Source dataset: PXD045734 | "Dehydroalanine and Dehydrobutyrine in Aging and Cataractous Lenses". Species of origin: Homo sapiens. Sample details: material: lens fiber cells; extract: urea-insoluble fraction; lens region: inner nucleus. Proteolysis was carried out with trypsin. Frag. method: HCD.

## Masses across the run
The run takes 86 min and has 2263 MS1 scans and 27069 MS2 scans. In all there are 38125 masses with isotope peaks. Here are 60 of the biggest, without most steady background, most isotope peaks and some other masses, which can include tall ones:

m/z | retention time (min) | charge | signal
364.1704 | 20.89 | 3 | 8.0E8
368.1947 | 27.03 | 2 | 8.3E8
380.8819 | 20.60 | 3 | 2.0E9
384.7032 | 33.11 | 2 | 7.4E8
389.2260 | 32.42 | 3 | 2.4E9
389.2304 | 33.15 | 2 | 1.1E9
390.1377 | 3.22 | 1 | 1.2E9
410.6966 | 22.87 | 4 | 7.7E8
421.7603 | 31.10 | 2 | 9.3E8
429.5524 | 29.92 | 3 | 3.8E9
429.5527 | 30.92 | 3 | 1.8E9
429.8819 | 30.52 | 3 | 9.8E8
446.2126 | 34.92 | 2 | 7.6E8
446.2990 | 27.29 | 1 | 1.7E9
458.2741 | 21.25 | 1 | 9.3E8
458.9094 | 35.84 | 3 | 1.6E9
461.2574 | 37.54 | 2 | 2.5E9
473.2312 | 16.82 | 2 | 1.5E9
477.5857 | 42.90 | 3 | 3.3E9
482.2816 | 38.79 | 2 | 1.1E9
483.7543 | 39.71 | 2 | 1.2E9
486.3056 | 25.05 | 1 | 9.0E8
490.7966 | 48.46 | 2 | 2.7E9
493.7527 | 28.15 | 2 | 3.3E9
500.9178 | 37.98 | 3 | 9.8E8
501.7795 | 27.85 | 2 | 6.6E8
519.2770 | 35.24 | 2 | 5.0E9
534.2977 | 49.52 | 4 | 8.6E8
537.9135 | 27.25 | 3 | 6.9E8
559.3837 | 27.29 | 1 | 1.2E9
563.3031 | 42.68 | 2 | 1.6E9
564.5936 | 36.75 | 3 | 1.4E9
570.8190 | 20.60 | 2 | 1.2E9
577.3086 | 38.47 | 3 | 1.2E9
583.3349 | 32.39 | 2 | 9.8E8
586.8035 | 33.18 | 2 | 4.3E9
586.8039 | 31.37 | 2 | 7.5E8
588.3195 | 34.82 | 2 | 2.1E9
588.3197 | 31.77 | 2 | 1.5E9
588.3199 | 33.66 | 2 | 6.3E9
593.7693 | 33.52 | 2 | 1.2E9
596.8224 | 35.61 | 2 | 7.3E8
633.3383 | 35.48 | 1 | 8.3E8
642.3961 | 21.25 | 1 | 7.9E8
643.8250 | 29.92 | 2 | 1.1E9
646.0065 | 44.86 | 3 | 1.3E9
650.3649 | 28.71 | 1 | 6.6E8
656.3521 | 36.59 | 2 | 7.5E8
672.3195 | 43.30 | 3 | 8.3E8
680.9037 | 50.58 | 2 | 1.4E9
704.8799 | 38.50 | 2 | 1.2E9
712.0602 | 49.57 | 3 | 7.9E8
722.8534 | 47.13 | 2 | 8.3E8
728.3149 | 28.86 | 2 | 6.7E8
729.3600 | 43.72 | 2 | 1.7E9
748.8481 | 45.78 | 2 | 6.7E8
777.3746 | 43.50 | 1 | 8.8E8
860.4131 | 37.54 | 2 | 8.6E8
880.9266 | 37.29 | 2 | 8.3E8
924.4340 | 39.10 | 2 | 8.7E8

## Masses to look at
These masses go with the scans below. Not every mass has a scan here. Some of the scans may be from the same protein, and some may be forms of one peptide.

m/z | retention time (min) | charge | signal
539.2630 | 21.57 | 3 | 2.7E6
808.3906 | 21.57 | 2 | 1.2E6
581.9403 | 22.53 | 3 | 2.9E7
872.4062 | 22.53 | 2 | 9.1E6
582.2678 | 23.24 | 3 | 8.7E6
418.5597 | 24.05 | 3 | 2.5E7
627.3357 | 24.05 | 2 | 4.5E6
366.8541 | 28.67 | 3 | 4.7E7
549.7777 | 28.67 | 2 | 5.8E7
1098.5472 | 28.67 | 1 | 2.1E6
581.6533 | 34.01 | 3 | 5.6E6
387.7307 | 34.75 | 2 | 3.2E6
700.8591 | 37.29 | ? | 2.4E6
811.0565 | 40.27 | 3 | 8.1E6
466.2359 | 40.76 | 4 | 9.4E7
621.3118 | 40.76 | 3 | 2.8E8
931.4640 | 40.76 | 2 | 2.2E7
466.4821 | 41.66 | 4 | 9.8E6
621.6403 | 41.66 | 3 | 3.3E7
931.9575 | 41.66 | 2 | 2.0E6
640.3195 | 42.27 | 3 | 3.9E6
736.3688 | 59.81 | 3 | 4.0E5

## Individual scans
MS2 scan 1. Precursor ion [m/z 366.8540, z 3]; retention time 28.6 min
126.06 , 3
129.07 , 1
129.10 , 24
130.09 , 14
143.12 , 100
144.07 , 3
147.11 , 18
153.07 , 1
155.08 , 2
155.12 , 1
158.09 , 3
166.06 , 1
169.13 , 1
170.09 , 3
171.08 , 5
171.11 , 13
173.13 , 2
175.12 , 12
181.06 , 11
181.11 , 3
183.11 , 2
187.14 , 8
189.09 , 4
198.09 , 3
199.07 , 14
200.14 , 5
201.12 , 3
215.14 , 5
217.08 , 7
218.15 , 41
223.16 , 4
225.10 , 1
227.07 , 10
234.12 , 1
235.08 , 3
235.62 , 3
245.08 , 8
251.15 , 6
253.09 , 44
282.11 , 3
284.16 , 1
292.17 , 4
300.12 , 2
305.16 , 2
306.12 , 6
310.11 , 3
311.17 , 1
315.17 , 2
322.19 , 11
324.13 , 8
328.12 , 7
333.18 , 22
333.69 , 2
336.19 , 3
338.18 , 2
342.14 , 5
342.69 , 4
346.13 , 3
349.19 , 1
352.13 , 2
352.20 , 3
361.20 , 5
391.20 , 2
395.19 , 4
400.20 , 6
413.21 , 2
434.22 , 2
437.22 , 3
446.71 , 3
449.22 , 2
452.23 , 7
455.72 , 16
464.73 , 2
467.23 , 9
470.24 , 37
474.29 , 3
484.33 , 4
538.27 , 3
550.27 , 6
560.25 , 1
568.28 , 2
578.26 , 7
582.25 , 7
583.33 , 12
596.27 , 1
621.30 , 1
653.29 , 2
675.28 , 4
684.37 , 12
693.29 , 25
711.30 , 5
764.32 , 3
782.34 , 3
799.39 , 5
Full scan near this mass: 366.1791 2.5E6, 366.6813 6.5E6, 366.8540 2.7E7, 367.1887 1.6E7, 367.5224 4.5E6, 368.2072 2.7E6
Interpretation: GLEN(+0.98)TLHDAK 99%
Source protein: Phakinin (BFSP2, Q13515)
Assigned peaks: 129.10 -> y1-H2O, 130.09 -> y1-NH3, 143.12 -> a2, 147.11 -> y1, 171.11 -> b2, 187.14 -> int. TL-CO, 189.09 -> int. N(+0.98)T-CO, 199.07 -> int. N(+0.98)T-H2O, 200.14 -> y2-H2O, 201.12 -> y2-NH3, 215.14 -> int. TL, 217.08 -> int. N(+0.98)T, 218.15 -> y2, 223.16 -> int. LH-CO, 225.10 -> int. HD-CO, 227.07 -> int. EN(+0.98)-H2O, 235.62 -> y4²⁺, 245.08 -> int. EN(+0.98), 251.15 -> int. LH, 253.09 -> int. HD, 292.17 -> y5²⁺, 315.17 -> y3-H2O, 324.13 -> int. HDA, 328.12 -> int. EN(+0.98)T-H2O, 333.18 -> y3, 333.69 -> y6-H2O²⁺, 342.69 -> y6²⁺, 346.13 -> int. EN(+0.98)T, 352.20 -> int. TLH, 391.20 -> y7-H2O²⁺, 400.20 -> y7²⁺, 437.22 -> int. LHDA, 452.23 -> y4-H2O, 455.72 -> y8-H2O²⁺, 464.73 -> y8²⁺, 467.23 -> int. N(+0.98)TLH, 470.24 -> y4, 583.33 -> y5, 684.37 -> y6, 799.39 -> y7

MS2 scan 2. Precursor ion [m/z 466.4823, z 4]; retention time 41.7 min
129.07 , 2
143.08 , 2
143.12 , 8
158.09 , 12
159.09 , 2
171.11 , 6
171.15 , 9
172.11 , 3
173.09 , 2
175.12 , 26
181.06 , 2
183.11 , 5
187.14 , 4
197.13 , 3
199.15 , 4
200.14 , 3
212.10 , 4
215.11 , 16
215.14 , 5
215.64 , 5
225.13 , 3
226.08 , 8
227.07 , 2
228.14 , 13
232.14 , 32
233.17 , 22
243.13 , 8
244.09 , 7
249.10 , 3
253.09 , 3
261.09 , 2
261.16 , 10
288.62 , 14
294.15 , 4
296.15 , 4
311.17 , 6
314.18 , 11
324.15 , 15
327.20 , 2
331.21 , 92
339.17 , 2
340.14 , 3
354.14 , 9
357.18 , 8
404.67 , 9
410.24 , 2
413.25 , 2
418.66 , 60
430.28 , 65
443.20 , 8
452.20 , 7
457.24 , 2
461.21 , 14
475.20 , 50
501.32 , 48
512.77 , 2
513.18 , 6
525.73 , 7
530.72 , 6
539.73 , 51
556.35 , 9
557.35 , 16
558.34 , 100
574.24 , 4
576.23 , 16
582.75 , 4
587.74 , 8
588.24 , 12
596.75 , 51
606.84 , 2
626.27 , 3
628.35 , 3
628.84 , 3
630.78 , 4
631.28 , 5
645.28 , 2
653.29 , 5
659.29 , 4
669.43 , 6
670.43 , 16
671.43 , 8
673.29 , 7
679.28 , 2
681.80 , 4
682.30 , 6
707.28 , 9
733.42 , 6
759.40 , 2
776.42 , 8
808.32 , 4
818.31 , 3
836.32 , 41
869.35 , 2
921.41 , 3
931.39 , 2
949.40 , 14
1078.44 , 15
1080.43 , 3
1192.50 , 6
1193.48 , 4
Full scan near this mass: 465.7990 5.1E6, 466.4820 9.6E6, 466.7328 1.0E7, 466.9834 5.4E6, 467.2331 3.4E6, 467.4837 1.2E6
Interpretation: HWHDMELQ(+0.98)NLGAVVGR 98%
Source protein: Phakinin (BFSP2, Q13515)
Assigned peaks: 129.07 -> int. GA, 143.12 -> int. LG-CO, 158.09 -> y1-NH3, 159.09 -> W immonium, 171.11 -> int. LG, 171.15 -> int. VV-CO, 175.12 -> y1, 199.15 -> int. VV, 200.14 -> int. NL-CO, 215.11 -> y2-NH3, 215.14 -> int. EL-CO, 215.64 -> y4²⁺, 225.13 -> int. EL-H2O, 228.14 -> int. NL, 232.14 -> y2, 243.13 -> int. EL, 244.09 -> int. Q(+0.98)N, 253.09 -> int. HD, 261.09 -> int. ME, 288.62 -> b4²⁺, 296.15 -> a2, 314.18 -> y3-NH3, 324.15 -> b2, 327.20 -> int. GAVV, 331.21 -> y3, 354.14 -> b5²⁺, 357.18 -> int. LQ(+0.98)N, 413.25 -> y4-NH3, 418.66 -> b6²⁺, 430.28 -> y4, 443.20 -> b3-H2O, 461.21 -> b3, 475.20 -> b7²⁺, 501.32 -> y5, 513.18 -> int. HDME, 530.72 -> b8-H2O²⁺, 539.73 -> b8²⁺, 558.34 -> y6, 576.23 -> b4, 587.74 -> b9-H2O²⁺, 588.24 -> b9-NH3²⁺, 596.75 -> b9²⁺, 653.29 -> b10²⁺, 671.43 -> y7, 673.29 -> b11-NH3²⁺, 679.28 -> a5, 681.80 -> b11²⁺, 682.30 -> b11²⁺ iso1, 707.28 -> b5, 808.32 -> a6, 818.31 -> b6-H2O, 836.32 -> b6, 921.41 -> a7, 931.39 -> b7-H2O, 949.40 -> b7, 1078.44 -> b8, 1192.50 -> b9

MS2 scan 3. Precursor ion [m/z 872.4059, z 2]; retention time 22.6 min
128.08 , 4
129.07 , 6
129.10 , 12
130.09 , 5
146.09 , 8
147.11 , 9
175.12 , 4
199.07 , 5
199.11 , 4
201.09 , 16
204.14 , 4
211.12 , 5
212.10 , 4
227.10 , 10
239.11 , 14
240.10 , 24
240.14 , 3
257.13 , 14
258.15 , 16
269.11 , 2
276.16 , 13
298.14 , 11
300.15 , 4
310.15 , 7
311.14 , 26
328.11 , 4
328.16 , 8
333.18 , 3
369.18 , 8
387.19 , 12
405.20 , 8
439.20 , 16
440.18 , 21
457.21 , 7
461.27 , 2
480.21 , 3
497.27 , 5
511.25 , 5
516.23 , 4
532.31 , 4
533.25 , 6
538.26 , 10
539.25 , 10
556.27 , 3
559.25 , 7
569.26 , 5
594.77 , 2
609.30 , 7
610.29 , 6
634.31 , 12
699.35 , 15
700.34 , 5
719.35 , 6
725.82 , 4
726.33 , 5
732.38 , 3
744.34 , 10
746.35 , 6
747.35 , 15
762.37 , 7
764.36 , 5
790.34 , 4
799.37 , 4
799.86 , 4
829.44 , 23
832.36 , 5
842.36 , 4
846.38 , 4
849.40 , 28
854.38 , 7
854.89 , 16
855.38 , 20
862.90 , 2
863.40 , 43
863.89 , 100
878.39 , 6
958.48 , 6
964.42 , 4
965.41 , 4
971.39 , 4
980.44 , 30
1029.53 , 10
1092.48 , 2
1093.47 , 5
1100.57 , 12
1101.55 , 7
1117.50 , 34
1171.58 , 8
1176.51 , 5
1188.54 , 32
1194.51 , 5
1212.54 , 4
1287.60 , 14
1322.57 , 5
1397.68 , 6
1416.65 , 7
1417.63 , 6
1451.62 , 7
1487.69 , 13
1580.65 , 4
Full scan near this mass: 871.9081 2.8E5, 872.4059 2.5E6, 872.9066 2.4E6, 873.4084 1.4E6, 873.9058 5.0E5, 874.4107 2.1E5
Interpretation: QQAEVAHMSQTQEEK 99%
Source protein: Phakinin (BFSP2, Q13515)
Assigned peaks: 129.10 -> y1-H2O, 130.09 -> y1-NH3, 147.11 -> y1, 201.09 -> int. AE, 239.11 -> b2-H2O, 240.10 -> b2-NH3, 257.13 -> b2, 258.15 -> y2-H2O, 269.11 -> int. HM, 276.16 -> y2, 300.15 -> int. AEV, 310.15 -> b3-H2O, 311.14 -> b3-NH3, 328.16 -> b3, 387.19 -> y3-H2O, 405.20 -> y3, 439.20 -> b4-H2O, 440.18 -> b4-NH3, 457.21 -> b4, 516.23 -> y4-NH3, 533.25 -> y4, 538.26 -> b5-H2O, 539.25 -> b5-NH3, 556.27 -> b5, 559.25 -> y9²⁺, 594.77 -> y10²⁺, 609.30 -> b6-H2O, 610.29 -> b6-NH3, 634.31 -> y5, 725.82 -> b13-H2O²⁺, 726.33 -> b13-NH3²⁺, 744.34 -> y13²⁺, 746.35 -> b7-H2O, 747.35 -> b7-NH3, 762.37 -> y6, 799.37 -> y14-H2O²⁺, 799.86 -> y14-NH3²⁺, 849.40 -> y7, 863.40 -> p-H2O²⁺, 863.89 -> p-NH3²⁺, 878.39 -> b8-NH3, 980.44 -> y8, 1092.48 -> b10-H2O, 1093.47 -> b10-NH3, 1117.50 -> y9, 1188.54 -> y10, 1287.60 -> y11, 1416.65 -> y12, 1451.62 -> b13-NH3, 1487.69 -> y13, 1580.65 -> b14-NH3

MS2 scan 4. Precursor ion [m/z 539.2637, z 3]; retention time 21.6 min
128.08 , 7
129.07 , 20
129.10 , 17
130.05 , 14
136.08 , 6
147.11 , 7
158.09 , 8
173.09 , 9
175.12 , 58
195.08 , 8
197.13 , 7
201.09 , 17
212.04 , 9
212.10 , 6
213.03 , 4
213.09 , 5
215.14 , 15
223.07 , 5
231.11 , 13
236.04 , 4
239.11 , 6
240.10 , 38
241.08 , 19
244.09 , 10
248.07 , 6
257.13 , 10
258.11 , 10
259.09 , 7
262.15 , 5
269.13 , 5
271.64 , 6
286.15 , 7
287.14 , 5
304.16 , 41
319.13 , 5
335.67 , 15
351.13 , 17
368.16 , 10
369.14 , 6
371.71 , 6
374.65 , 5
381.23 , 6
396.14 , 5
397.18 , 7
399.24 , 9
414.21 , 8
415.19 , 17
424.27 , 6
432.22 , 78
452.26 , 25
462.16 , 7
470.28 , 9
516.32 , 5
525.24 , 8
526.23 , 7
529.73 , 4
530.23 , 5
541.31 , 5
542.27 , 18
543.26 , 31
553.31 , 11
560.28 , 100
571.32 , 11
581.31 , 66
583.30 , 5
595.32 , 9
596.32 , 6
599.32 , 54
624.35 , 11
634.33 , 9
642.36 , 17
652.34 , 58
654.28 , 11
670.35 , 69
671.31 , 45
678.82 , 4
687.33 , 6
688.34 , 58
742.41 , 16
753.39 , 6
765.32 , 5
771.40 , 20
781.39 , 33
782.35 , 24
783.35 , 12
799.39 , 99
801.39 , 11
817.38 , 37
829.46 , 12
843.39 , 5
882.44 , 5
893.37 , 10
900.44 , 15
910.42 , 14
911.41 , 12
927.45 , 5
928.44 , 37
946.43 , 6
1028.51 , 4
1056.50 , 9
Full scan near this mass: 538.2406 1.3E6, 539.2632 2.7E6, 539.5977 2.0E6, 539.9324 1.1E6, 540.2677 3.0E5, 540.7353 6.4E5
Interpretation: EIRAEAEQ(+0.98)QQQER 99%
Source protein: Phakinin (BFSP2, Q13515)
Assigned peaks: 158.09 -> y1-NH3, 173.09 -> int. AE-CO, 175.12 -> y1, 201.09 -> int. AE, 215.14 -> a2, 241.08 -> int. EQ(+0.98)-H2O, 257.13 -> int. QQ, 258.11 -> int. Q(+0.98)Q, 259.09 -> int. EQ(+0.98), 271.64 -> y4-H2O²⁺, 286.15 -> y2-H2O, 287.14 -> y2-NH3, 304.16 -> y2, 335.67 -> y5-H2O²⁺, 381.23 -> b3-H2O, 399.24 -> b3, 414.21 -> y3-H2O, 415.19 -> y3-NH3, 432.22 -> y3, 452.26 -> b4-H2O, 470.28 -> b4, 542.27 -> y4-H2O, 543.26 -> y4-NH3, 560.28 -> y4, 571.32 -> a5, 581.31 -> b5-H2O, 599.32 -> b5, 642.36 -> a6, 652.34 -> b6-H2O, 670.35 -> b6, 671.31 -> y5-NH3, 678.82 -> y11-NH3²⁺, 687.33 -> y11²⁺, 688.34 -> y5, 771.40 -> a7, 781.39 -> b7-H2O, 799.39 -> b7, 817.38 -> y6, 900.44 -> a8, 911.41 -> b8-NH3, 928.44 -> b8, 946.43 -> y7, 1028.51 -> a9, 1056.50 -> b9

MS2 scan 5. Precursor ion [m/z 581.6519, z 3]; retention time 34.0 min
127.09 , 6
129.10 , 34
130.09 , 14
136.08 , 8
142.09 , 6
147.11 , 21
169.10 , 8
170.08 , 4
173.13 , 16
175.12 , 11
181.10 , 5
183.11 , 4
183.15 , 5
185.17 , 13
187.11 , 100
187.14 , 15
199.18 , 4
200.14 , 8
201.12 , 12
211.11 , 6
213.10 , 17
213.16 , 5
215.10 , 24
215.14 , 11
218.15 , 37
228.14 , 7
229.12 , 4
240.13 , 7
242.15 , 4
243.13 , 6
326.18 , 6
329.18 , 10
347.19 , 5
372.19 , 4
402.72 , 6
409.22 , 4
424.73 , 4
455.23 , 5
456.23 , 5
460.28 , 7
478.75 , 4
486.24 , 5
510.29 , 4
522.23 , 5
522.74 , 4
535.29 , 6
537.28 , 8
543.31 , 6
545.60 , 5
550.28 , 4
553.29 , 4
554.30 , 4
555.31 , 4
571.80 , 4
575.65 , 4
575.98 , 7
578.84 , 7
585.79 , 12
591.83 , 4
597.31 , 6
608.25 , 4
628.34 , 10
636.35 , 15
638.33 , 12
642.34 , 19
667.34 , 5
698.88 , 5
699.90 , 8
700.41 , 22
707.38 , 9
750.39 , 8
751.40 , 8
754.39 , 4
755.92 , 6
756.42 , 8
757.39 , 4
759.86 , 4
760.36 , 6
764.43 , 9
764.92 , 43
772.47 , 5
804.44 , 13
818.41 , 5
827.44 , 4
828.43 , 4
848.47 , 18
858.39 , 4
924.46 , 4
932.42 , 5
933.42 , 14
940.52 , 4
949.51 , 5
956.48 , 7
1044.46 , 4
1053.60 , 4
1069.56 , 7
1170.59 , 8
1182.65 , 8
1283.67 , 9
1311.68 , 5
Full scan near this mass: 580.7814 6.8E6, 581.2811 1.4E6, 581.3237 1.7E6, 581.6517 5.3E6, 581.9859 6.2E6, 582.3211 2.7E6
Interpretation: DVEKN(+0.98)RVEAGALLQ(+0.98)AK 99%
Source protein: Phakinin (BFSP2, Q13515)
Assigned peaks: 129.10 -> y1-H2O, 130.09 -> y1-NH3, 147.11 -> y1, 187.11 -> a2, 200.14 -> y2-H2O, 201.12 -> y2-NH3, 211.11 -> int. VE-H2O, 215.10 -> b2, 215.14 -> int. LQ(+0.98)-CO, 218.15 -> y2, 229.12 -> int. VE, 242.15 -> int. GAL, 243.13 -> int. LQ(+0.98), 329.18 -> y3-H2O, 347.19 -> y3, 372.19 -> b6²⁺, 460.28 -> y4, 486.24 -> b8²⁺, 510.29 -> y14³⁺, 543.31 -> y15³⁺, 550.28 -> b10²⁺, 575.65 -> p-H2O³⁺, 575.98 -> p-NH3³⁺, 578.84 -> y11²⁺, 585.79 -> b11²⁺, 636.35 -> y12²⁺, 642.34 -> b12²⁺, 698.88 -> b13²⁺, 700.41 -> y13²⁺, 755.92 -> y14-H2O²⁺, 756.42 -> y14-H2O²⁺ iso1, 764.92 -> y14²⁺, 1170.59 -> b11, 1283.67 -> b12

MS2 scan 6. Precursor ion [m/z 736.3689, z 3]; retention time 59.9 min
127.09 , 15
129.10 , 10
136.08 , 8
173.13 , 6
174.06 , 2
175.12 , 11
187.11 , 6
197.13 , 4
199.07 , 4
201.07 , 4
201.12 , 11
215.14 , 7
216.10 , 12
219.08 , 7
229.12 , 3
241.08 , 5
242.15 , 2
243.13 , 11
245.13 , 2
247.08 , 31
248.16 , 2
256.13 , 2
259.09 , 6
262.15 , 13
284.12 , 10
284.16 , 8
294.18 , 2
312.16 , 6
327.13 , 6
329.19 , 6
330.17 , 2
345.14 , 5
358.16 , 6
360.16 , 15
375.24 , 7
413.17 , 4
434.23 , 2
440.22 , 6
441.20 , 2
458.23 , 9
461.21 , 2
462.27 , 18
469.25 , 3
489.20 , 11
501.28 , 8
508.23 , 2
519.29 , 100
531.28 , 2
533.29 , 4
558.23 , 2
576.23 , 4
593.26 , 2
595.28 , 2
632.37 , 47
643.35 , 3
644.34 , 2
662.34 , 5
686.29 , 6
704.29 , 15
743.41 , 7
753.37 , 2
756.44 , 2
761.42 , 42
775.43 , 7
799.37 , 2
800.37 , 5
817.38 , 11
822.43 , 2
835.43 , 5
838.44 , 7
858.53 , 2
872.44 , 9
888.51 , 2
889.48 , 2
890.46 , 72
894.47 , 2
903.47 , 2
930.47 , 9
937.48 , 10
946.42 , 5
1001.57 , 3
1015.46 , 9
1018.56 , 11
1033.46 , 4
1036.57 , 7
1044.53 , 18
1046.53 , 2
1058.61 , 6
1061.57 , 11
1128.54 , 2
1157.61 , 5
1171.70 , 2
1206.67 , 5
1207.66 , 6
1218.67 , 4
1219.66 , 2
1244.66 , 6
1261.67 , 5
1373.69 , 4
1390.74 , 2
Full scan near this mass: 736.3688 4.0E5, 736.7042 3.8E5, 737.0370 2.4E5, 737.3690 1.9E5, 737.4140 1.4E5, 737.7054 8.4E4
Interpretation: MDLESQIESLK(+43.01)EELGSLSR 90%
Source protein: Phakinin (BFSP2, Q13515)
Assigned peaks: 173.13 -> int. SL-CO, 175.12 -> y1, 201.12 -> int. SL, 215.14 -> int. LE-CO, 216.10 -> int. SQ, 219.08 -> a2, 229.12 -> int. DL, 241.08 -> int. EE-H2O, 242.15 -> int. QI, 243.13 -> int. LE, 245.13 -> y2-NH3, 247.08 -> b2, 259.09 -> int. EE, 262.15 -> y2, 312.16 -> int. LES-H2O, 327.13 -> int. ESQ-H2O, 330.17 -> int. LES, 345.14 -> int. ESQ, 358.16 -> int. DLE, 360.16 -> b3, 375.24 -> y3, 458.23 -> int. LESQ, 461.21 -> a4, 462.27 -> y4, 489.20 -> b4, 501.28 -> y5-H2O, 519.29 -> y5, 531.28 -> y9²⁺, 558.23 -> b5-H2O, 576.23 -> b5, 632.37 -> y6, 686.29 -> b6-H2O, 704.29 -> b6, 743.41 -> y7-H2O, 761.42 -> y7, 799.37 -> b7-H2O, 817.38 -> b7, 872.44 -> y8-H2O, 890.46 -> y8, 946.42 -> b8, 1033.46 -> b9, 1044.53 -> y9-NH3, 1061.57 -> y9, 1128.54 -> b10-H2O, 1244.66 -> y11-NH3, 1261.67 -> y11, 1373.69 -> y12-NH3

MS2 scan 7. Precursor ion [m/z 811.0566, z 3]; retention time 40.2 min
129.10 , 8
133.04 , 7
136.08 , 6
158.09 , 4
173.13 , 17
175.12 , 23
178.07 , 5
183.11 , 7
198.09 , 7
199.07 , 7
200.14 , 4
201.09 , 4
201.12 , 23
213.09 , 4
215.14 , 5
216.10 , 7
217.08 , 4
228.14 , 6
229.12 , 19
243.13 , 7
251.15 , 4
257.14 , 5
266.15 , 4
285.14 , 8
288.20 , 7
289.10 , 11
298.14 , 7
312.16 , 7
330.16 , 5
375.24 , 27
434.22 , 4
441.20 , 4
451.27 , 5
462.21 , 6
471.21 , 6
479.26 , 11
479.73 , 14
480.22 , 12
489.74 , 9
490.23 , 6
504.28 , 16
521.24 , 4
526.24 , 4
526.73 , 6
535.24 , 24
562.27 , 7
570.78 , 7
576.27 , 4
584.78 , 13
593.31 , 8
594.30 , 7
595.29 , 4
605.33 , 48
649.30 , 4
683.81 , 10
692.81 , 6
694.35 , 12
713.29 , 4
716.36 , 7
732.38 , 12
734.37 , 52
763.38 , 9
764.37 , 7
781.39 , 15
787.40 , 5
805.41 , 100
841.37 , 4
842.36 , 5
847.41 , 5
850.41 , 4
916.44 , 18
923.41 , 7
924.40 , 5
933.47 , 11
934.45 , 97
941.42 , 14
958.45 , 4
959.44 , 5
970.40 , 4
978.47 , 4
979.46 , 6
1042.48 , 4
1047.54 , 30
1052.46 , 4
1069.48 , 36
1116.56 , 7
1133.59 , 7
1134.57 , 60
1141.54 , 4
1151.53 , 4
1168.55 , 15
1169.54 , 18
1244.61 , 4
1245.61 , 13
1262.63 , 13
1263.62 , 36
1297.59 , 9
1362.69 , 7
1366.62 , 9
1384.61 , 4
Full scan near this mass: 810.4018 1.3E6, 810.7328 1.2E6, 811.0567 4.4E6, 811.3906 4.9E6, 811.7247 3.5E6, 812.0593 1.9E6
Interpretation: VELHNTSC(+57.02)QVQ(+0.98)SLQ(+0.98)AETESLR 98%
Source protein: Phakinin (BFSP2, Q13515)
Assigned peaks: 133.04 -> C(cam) immonium, 158.09 -> y1-NH3, 175.12 -> y1, 198.09 -> int. NT-H2O, 199.07 -> int. Q(+0.98)S-H2O, 200.14 -> int. QV-CO, 201.09 -> int. Q(+0.98)A, 201.12 -> a2, 215.14 -> int. EL-CO, 216.10 -> int. NT, 217.08 -> int. Q(+0.98)S, 228.14 -> int. QV, 229.12 -> b2, 243.13 -> int. EL, 251.15 -> int. LH, 288.20 -> y2, 289.10 -> int. C(+57.02)Q, 312.16 -> int. Q(+0.98)SL-H2O, 330.16 -> int. Q(+0.98)SL, 375.24 -> y3, 451.27 -> a4, 462.21 -> b8-H2O²⁺, 471.21 -> b8²⁺, 479.26 -> b4, 504.28 -> y4, 526.24 -> b9-H2O²⁺, 526.73 -> b9-NH3²⁺, 535.24 -> b9²⁺, 584.78 -> b10²⁺, 593.31 -> b5, 605.33 -> y5, 649.30 -> b11²⁺, 683.81 -> b12-H2O²⁺, 692.81 -> b12²⁺, 694.35 -> b6, 716.36 -> y6-H2O, 734.37 -> y6, 763.38 -> b7-H2O, 781.39 -> b7, 787.40 -> y7-H2O, 805.41 -> y7, 916.44 -> y8-H2O, 923.41 -> b8-H2O, 924.40 -> b8-NH3, 934.45 -> y8, 941.42 -> b8, 1047.54 -> y9, 1052.46 -> b9-NH3, 1069.48 -> b9, 1116.56 -> y10-H2O, 1134.57 -> y10, 1151.53 -> b10-NH3, 1168.55 -> b10, 1169.54 -> b10 iso1, 1245.61 -> y11-H2O, 1263.62 -> y11, 1297.59 -> b11, 1362.69 -> y12, 1366.62 -> b12-H2O, 1384.61 -> b12

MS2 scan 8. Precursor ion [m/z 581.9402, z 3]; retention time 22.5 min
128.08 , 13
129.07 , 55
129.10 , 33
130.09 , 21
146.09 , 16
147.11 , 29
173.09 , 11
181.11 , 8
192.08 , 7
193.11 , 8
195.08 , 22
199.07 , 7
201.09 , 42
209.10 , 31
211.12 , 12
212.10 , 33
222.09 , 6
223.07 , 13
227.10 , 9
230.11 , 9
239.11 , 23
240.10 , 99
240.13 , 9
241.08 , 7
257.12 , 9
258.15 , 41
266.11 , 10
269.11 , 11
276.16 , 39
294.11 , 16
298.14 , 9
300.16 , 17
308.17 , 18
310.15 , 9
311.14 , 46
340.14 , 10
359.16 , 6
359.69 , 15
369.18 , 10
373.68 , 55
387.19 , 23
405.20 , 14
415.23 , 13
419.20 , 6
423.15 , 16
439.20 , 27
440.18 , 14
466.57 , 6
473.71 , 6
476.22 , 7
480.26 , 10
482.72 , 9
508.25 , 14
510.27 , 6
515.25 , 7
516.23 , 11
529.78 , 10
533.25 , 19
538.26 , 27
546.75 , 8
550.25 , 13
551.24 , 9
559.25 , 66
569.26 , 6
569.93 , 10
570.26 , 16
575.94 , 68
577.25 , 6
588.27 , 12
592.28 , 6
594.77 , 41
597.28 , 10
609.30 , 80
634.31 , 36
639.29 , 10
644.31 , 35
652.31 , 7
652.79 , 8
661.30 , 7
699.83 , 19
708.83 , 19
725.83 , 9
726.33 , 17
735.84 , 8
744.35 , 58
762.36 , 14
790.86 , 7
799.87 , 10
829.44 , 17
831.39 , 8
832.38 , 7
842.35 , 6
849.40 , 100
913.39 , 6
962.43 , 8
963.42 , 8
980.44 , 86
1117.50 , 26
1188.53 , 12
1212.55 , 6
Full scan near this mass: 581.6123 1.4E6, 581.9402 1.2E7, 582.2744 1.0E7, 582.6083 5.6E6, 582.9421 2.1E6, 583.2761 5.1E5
Same neutral mass as scan 3, in a different charge state and at about the same time. Recurring here: scan 3's y6, y7, y8, y9, y9²⁺, y10, y10²⁺ and y13²⁺.
Interpretation: QQAEVAHMSQTQEEK 99%
Source protein: Phakinin (BFSP2, Q13515)
Assigned peaks: 129.10 -> y1-H2O, 130.09 -> y1-NH3, 147.11 -> y1, 173.09 -> int. AE-CO, 181.11 -> int. AH-CO, 201.09 -> int. AE, 209.10 -> int. AH, 212.10 -> int. QT-H2O, 230.11 -> int. QT, 239.11 -> b2-H2O, 240.10 -> b2-NH3, 257.12 -> b2, 258.15 -> y2-H2O, 269.11 -> int. HM, 276.16 -> y2, 300.16 -> int. AEV, 308.17 -> int. VAH, 310.15 -> b3-H2O, 311.14 -> b3-NH3, 340.14 -> int. AHM, 359.16 -> int. TQE, 373.68 -> b7-H2O²⁺, 387.19 -> y3-H2O, 405.20 -> y3, 439.20 -> b4-H2O, 440.18 -> b4-NH3, 482.72 -> b9-H2O²⁺, 515.25 -> y4-H2O, 516.23 -> y4-NH3, 533.25 -> y4, 538.26 -> b5-H2O, 546.75 -> b10-H2O²⁺, 550.25 -> y9-H2O²⁺, 559.25 -> y9²⁺, 575.94 -> p-H2O³⁺, 594.77 -> y10²⁺, 597.28 -> b11-H2O²⁺, 609.30 -> b6-H2O, 634.31 -> y5, 644.31 -> y11²⁺, 661.30 -> b12-H2O²⁺, 699.83 -> y12-H2O²⁺, 708.83 -> y12²⁺, 725.83 -> b13-H2O²⁺, 735.84 -> y13-NH3²⁺, 744.35 -> y13²⁺, 762.36 -> y6, 799.87 -> y14-NH3²⁺, 831.39 -> y7-H2O, 832.38 -> y7-NH3, 849.40 -> y7, 962.43 -> y8-H2O, 980.44 -> y8, 1117.50 -> y9, 1188.53 -> y10

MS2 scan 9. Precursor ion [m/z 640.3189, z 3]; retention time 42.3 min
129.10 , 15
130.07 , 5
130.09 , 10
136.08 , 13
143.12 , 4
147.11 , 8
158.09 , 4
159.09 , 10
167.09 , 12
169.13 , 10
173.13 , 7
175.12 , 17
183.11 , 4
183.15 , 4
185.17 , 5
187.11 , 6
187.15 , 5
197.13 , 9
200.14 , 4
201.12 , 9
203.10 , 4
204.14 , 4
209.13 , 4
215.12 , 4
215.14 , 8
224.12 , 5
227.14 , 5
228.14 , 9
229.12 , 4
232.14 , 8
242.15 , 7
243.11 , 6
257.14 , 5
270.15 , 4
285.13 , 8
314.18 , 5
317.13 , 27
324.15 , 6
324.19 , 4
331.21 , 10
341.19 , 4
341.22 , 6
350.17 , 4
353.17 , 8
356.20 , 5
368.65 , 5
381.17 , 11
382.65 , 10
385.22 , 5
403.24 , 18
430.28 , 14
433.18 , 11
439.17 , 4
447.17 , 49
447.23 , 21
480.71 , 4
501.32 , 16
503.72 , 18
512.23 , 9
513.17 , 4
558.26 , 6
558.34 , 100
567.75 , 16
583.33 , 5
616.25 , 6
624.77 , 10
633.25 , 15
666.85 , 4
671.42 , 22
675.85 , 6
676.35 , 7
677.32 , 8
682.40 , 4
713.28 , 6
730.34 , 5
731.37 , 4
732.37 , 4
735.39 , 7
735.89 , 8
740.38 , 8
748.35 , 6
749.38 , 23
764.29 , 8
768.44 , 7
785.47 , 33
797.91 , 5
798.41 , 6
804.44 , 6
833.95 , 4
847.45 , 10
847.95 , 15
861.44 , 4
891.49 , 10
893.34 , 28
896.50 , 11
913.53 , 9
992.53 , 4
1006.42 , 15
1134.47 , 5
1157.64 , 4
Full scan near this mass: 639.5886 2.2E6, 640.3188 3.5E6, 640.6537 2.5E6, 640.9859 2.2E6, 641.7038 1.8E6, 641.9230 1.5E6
Interpretation: HWH(+57.02)DMELQNLGAVVGR 35% or (+57.02)-HWHDMELQNLGAVVGR 25% or H(+57.02)WHDMELQNLGAVVGR 10% or HWHD(+57.02)MELQNLGAVVGR 5%
Too few site-determining ions to place the modification firmly.
Source protein: Phakinin (BFSP2, Q13515), if the peptide is right
Assigned peaks for the leading candidate: 158.09 -> y1-NH3, 159.09 -> W immonium, 175.12 -> y1, 200.14 -> int. NL-CO, 215.12 -> y2-NH3, 228.14 -> int. NL, 232.14 -> y2, 242.15 -> int. LQ, 243.11 -> int. QN, 314.18 -> y3-NH3, 317.13 -> b4²⁺, 324.15 -> b2, 331.21 -> y3, 341.22 -> int. LGAV, 353.17 -> int. WH(+57.02)-CO, 356.20 -> int. LQN, 381.17 -> int. WH(+57.02), 382.65 -> b5²⁺, 430.28 -> y4, 447.17 -> b6²⁺, 501.32 -> y5, 503.72 -> b7²⁺, 558.34 -> y6, 567.75 -> b8²⁺, 616.25 -> b9-NH3²⁺, 624.77 -> b9²⁺, 633.25 -> b4, 671.42 -> y7, 764.29 -> b5, 768.44 -> y8-NH3, 785.47 -> y8, 893.34 -> b6, 896.50 -> y9-NH3, 913.53 -> y9, 1006.42 -> b7, 1134.47 -> b8

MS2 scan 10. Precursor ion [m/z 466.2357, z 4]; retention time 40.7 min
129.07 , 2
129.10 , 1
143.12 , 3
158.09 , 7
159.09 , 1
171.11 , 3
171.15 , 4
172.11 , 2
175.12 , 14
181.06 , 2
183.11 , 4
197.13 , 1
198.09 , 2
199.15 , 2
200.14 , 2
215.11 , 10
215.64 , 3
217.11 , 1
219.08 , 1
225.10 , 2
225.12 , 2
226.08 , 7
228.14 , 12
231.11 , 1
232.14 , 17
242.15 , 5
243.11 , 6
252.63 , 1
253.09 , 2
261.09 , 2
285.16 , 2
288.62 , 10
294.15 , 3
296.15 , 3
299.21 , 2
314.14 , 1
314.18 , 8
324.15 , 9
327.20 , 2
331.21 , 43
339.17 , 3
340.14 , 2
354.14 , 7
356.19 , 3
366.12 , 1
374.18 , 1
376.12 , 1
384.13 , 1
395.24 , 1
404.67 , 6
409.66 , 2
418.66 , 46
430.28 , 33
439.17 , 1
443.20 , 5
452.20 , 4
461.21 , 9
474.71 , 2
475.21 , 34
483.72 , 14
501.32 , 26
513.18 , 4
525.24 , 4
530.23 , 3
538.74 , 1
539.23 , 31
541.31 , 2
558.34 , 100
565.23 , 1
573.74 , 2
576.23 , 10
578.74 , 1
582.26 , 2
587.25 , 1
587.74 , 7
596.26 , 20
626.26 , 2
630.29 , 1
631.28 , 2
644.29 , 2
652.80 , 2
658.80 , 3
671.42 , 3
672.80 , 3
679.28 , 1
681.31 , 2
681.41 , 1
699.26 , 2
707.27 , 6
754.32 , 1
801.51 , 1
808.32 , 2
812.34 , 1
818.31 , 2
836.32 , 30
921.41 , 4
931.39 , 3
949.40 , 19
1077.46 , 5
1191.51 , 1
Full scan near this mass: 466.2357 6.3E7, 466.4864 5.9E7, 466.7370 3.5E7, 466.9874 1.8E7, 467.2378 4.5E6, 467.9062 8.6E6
Compared with scan 2, this peptide measures about 0.99 Da lighter. Shared peaks include that scan's y1, y2, y3, y4, y4²⁺, y5, y6 and y7. Shifted by that mass, divided by the ion's charge: that scan's b8 to 1077.46, b8²⁺ to 539.23, b9 to 1191.51, b9²⁺ to 596.26, b10²⁺ to 652.80.
Interpretation: HWHDMELQNLGAVVGR 99%
Source protein: Phakinin (BFSP2, Q13515)
Assigned peaks: 129.07 -> int. GA, 143.12 -> int. LG-CO, 158.09 -> y1-NH3, 159.09 -> W immonium, 171.11 -> int. LG, 171.15 -> int. VV-CO, 175.12 -> y1, 199.15 -> int. VV, 200.14 -> int. NL-CO, 215.11 -> y2-NH3, 215.64 -> y4²⁺, 225.10 -> int. HD-CO, 228.14 -> int. NL, 231.11 -> b3²⁺, 232.14 -> y2, 242.15 -> int. LQ, 243.11 -> int. QN, 253.09 -> int. HD, 261.09 -> int. ME, 285.16 -> int. NLG, 288.62 -> b4²⁺, 296.15 -> a2, 314.18 -> y3-NH3, 324.15 -> b2, 327.20 -> int. GAVV, 331.21 -> y3, 354.14 -> b5²⁺, 356.19 -> int. LQN, 374.18 -> int. MEL, 376.12 -> int. DME, 384.13 -> int. HDM, 409.66 -> b6-H2O²⁺, 418.66 -> b6²⁺, 430.28 -> y4, 439.17 -> int. WHD, 443.20 -> b3-H2O, 461.21 -> b3, 475.21 -> b7²⁺, 501.32 -> y5, 513.18 -> int. HDME, 530.23 -> b8-H2O²⁺, 539.23 -> b8²⁺, 541.31 -> y6-NH3, 558.34 -> y6, 576.23 -> b4, 587.25 -> b9-H2O²⁺, 587.74 -> b9-NH3²⁺, 596.26 -> b9²⁺, 644.29 -> b10-NH3²⁺, 652.80 -> b10²⁺, 671.42 -> y7, 672.80 -> b11-NH3²⁺, 679.28 -> a5, 681.31 -> b11²⁺, 707.27 -> b5, 808.32 -> a6, 818.31 -> b6-H2O, 836.32 -> b6, 921.41 -> a7, 931.39 -> b7-H2O, 949.40 -> b7, 1077.46 -> b8, 1191.51 -> b9

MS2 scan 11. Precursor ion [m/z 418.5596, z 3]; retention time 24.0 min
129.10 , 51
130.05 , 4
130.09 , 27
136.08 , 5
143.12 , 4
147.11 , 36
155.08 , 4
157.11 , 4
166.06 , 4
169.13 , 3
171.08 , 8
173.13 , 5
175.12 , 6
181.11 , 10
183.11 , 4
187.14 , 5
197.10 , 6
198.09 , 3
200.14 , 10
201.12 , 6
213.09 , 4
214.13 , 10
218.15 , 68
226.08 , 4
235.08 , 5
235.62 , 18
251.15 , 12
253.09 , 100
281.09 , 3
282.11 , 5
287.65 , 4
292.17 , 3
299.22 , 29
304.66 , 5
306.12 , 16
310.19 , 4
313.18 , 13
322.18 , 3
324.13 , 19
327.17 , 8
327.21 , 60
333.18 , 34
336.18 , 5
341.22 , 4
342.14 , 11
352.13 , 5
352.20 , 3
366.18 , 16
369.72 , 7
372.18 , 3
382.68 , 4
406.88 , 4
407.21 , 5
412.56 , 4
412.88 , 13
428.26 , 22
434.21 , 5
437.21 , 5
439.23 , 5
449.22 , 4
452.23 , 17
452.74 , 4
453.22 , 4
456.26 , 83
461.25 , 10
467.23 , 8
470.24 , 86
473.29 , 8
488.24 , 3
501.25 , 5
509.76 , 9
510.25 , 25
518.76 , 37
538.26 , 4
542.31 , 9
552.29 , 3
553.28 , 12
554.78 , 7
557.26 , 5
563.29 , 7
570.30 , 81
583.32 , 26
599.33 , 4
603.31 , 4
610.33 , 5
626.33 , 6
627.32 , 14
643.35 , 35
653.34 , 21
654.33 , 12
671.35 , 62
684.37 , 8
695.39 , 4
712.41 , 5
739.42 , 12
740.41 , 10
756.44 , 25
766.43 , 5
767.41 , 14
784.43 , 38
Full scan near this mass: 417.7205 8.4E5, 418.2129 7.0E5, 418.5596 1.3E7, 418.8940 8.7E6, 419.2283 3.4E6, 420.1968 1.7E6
Against scan 1, this peptide measures about 155.12 Da heavier. The peaks in common include scan 1's y1, y2, y3, y4, y4²⁺, y5, y5²⁺ and y6.
Interpretation: RGLENTLHDAK 99%
Source protein: Phakinin (BFSP2, Q13515)
Assigned peaks: 129.10 -> y1-H2O, 130.09 -> y1-NH3, 147.11 -> y1, 197.10 -> b2-NH3, 200.14 -> y2-H2O, 201.12 -> y2-NH3, 214.13 -> b2, 218.15 -> y2, 235.62 -> y4²⁺, 251.15 -> int. LH, 253.09 -> int. HD, 292.17 -> y5²⁺, 299.22 -> a3, 310.19 -> b3-NH3, 324.13 -> int. HDA, 327.17 -> b6-H2O²⁺, 327.21 -> b3, 333.18 -> y3, 336.18 -> b6²⁺, 352.20 -> int. TLH, 366.18 -> int. LHD, 412.56 -> p-H2O³⁺, 412.88 -> p-NH3³⁺, 428.26 -> a4, 437.21 -> int. LHDA, 439.23 -> b4-NH3, 452.23 -> y4-H2O, 452.74 -> b8-NH3²⁺, 456.26 -> b4, 461.25 -> b8²⁺, 467.23 -> int. TLHD, 470.24 -> y4, 509.76 -> b9-H2O²⁺, 510.25 -> b9-NH3²⁺, 518.76 -> b9²⁺, 542.31 -> a5, 552.29 -> b5-H2O, 553.28 -> b5-NH3, 570.30 -> b5, 583.32 -> y5, 643.35 -> a6, 653.34 -> b6-H2O, 671.35 -> b6, 684.37 -> y6, 756.44 -> a7, 766.43 -> b7-H2O, 767.41 -> b7-NH3, 784.43 -> b7

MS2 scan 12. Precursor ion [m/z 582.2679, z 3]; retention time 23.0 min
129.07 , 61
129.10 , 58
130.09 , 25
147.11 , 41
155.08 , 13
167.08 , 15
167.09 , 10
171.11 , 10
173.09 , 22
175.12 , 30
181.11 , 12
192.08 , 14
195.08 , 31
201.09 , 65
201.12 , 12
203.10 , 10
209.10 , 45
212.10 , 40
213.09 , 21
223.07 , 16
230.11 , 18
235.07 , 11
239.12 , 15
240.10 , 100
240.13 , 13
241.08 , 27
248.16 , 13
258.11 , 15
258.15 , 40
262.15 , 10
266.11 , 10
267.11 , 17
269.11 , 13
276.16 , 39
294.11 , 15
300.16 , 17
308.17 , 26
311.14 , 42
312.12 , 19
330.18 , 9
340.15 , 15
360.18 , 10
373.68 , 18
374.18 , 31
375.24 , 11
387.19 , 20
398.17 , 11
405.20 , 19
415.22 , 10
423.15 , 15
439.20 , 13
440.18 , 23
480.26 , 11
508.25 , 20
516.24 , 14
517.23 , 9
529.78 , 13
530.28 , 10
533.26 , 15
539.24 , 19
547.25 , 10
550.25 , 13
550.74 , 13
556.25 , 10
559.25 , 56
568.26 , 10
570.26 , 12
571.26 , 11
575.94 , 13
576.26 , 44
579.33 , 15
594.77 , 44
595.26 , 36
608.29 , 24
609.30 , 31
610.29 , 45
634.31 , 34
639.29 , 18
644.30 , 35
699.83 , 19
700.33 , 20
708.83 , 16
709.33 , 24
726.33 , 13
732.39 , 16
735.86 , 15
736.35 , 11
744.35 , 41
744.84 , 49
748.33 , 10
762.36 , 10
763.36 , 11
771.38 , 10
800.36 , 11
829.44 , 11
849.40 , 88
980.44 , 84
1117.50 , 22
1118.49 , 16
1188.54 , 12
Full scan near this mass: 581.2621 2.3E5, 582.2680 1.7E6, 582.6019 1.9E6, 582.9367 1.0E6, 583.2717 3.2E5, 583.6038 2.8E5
Compared with scan 8, the neutral mass is about 0.98 Da heavier. The peaks in common include that scan's y8, y9, y9²⁺, y10, y10²⁺, y11²⁺, y12²⁺ and y13²⁺. Moved by the same mass: scan 8's b2 to 258.11.
Interpretation: QQ(+0.98)AEVAHMSQTQEEK 65% or Q(+0.98)QAEVAHMSQTQEEK 35%
Too few site-determining ions to place the modification firmly.
Source protein: Phakinin (BFSP2, Q13515)
Assigned peaks for the leading candidate: 129.10 -> y1-H2O, 130.09 -> y1-NH3, 147.11 -> y1, 171.11 -> int. VA, 173.09 -> int. Q(+0.98)A-CO, 181.11 -> int. AH-CO, 201.09 -> int. Q(+0.98)A, 203.10 -> y3²⁺, 209.10 -> int. AH, 230.11 -> a2, 240.10 -> b2-H2O, 241.08 -> b2-NH3, 258.11 -> b2, 258.15 -> y2-H2O, 269.11 -> int. HM, 276.16 -> y2, 300.16 -> int. AEV, 308.17 -> int. VAH, 311.14 -> b3-H2O, 312.12 -> b3-NH3, 340.15 -> int. AHM, 374.18 -> b7-H2O²⁺, 387.19 -> y3-H2O, 405.20 -> y3, 440.18 -> b4-H2O, 516.24 -> y4-NH3, 533.26 -> y4, 539.24 -> b5-H2O, 550.25 -> y9-H2O²⁺, 550.74 -> y9-NH3²⁺, 556.25 -> b10²⁺, 559.25 -> y9²⁺, 576.26 -> p-H2O³⁺, 594.77 -> y10²⁺, 610.29 -> b6-H2O, 634.31 -> y5, 644.30 -> y11²⁺, 699.83 -> y12-H2O²⁺, 700.33 -> y12-H2O²⁺ iso1, 708.83 -> y12²⁺, 709.33 -> y12²⁺ iso1, 744.35 -> y13²⁺, 744.84 -> y13²⁺ iso1, 748.33 -> b7-NH3, 762.36 -> y6, 800.36 -> y14-NH3²⁺, 849.40 -> y7, 980.44 -> y8, 1117.50 -> y9, 1188.54 -> y10

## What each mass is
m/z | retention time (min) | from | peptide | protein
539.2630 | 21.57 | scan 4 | EIRAEAEQ(+0.98)QQQER | BFSP2
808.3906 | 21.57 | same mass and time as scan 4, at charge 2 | EIRAEAEQ(+0.98)QQQER | BFSP2
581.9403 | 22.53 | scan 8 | QQAEVAHMSQTQEEK | BFSP2
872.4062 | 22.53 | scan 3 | QQAEVAHMSQTQEEK | BFSP2
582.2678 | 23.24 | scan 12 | QQ(+0.98)AEVAHMSQTQEEK (site uncertain) | BFSP2
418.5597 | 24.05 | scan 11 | RGLENTLHDAK | BFSP2
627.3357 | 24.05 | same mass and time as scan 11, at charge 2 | RGLENTLHDAK | BFSP2
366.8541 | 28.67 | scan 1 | GLEN(+0.98)TLHDAK | BFSP2
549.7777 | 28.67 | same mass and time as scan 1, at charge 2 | GLEN(+0.98)TLHDAK | BFSP2
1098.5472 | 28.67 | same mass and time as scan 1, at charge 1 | GLEN(+0.98)TLHDAK | BFSP2
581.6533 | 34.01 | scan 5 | DVEKN(+0.98)RVEAGALLQ(+0.98)AK | BFSP2
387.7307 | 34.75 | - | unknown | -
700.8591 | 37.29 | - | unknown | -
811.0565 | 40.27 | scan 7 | VELHNTSC(+57.02)QVQ(+0.98)SLQ(+0.98)AETESLR | BFSP2
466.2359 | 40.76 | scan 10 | HWHDMELQNLGAVVGR | BFSP2
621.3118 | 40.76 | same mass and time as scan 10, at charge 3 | HWHDMELQNLGAVVGR | BFSP2
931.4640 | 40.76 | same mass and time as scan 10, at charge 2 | HWHDMELQNLGAVVGR | BFSP2
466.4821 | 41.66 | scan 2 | HWHDMELQ(+0.98)NLGAVVGR | BFSP2
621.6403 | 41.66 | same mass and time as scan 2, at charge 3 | HWHDMELQ(+0.98)NLGAVVGR | BFSP2
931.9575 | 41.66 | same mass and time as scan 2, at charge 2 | HWHDMELQ(+0.98)NLGAVVGR | BFSP2
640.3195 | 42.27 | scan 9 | HWH(+57.02)DMELQNLGAVVGR (only a guess) | BFSP2, if the peptide is right
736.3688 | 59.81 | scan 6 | MDLESQIESLK(+43.01)EELGSLSR | BFSP2

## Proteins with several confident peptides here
- Scans 1, 2, 3, 4, 5, 6, 7, 8, 10, 11 and 12: 8 peptides of Phakinin (BFSP2, Q13515). These scans cover residues 221-239, 282-312, 319-339, 343-369 and 376-388 of its 415 residues. Scan 9 may belong here too.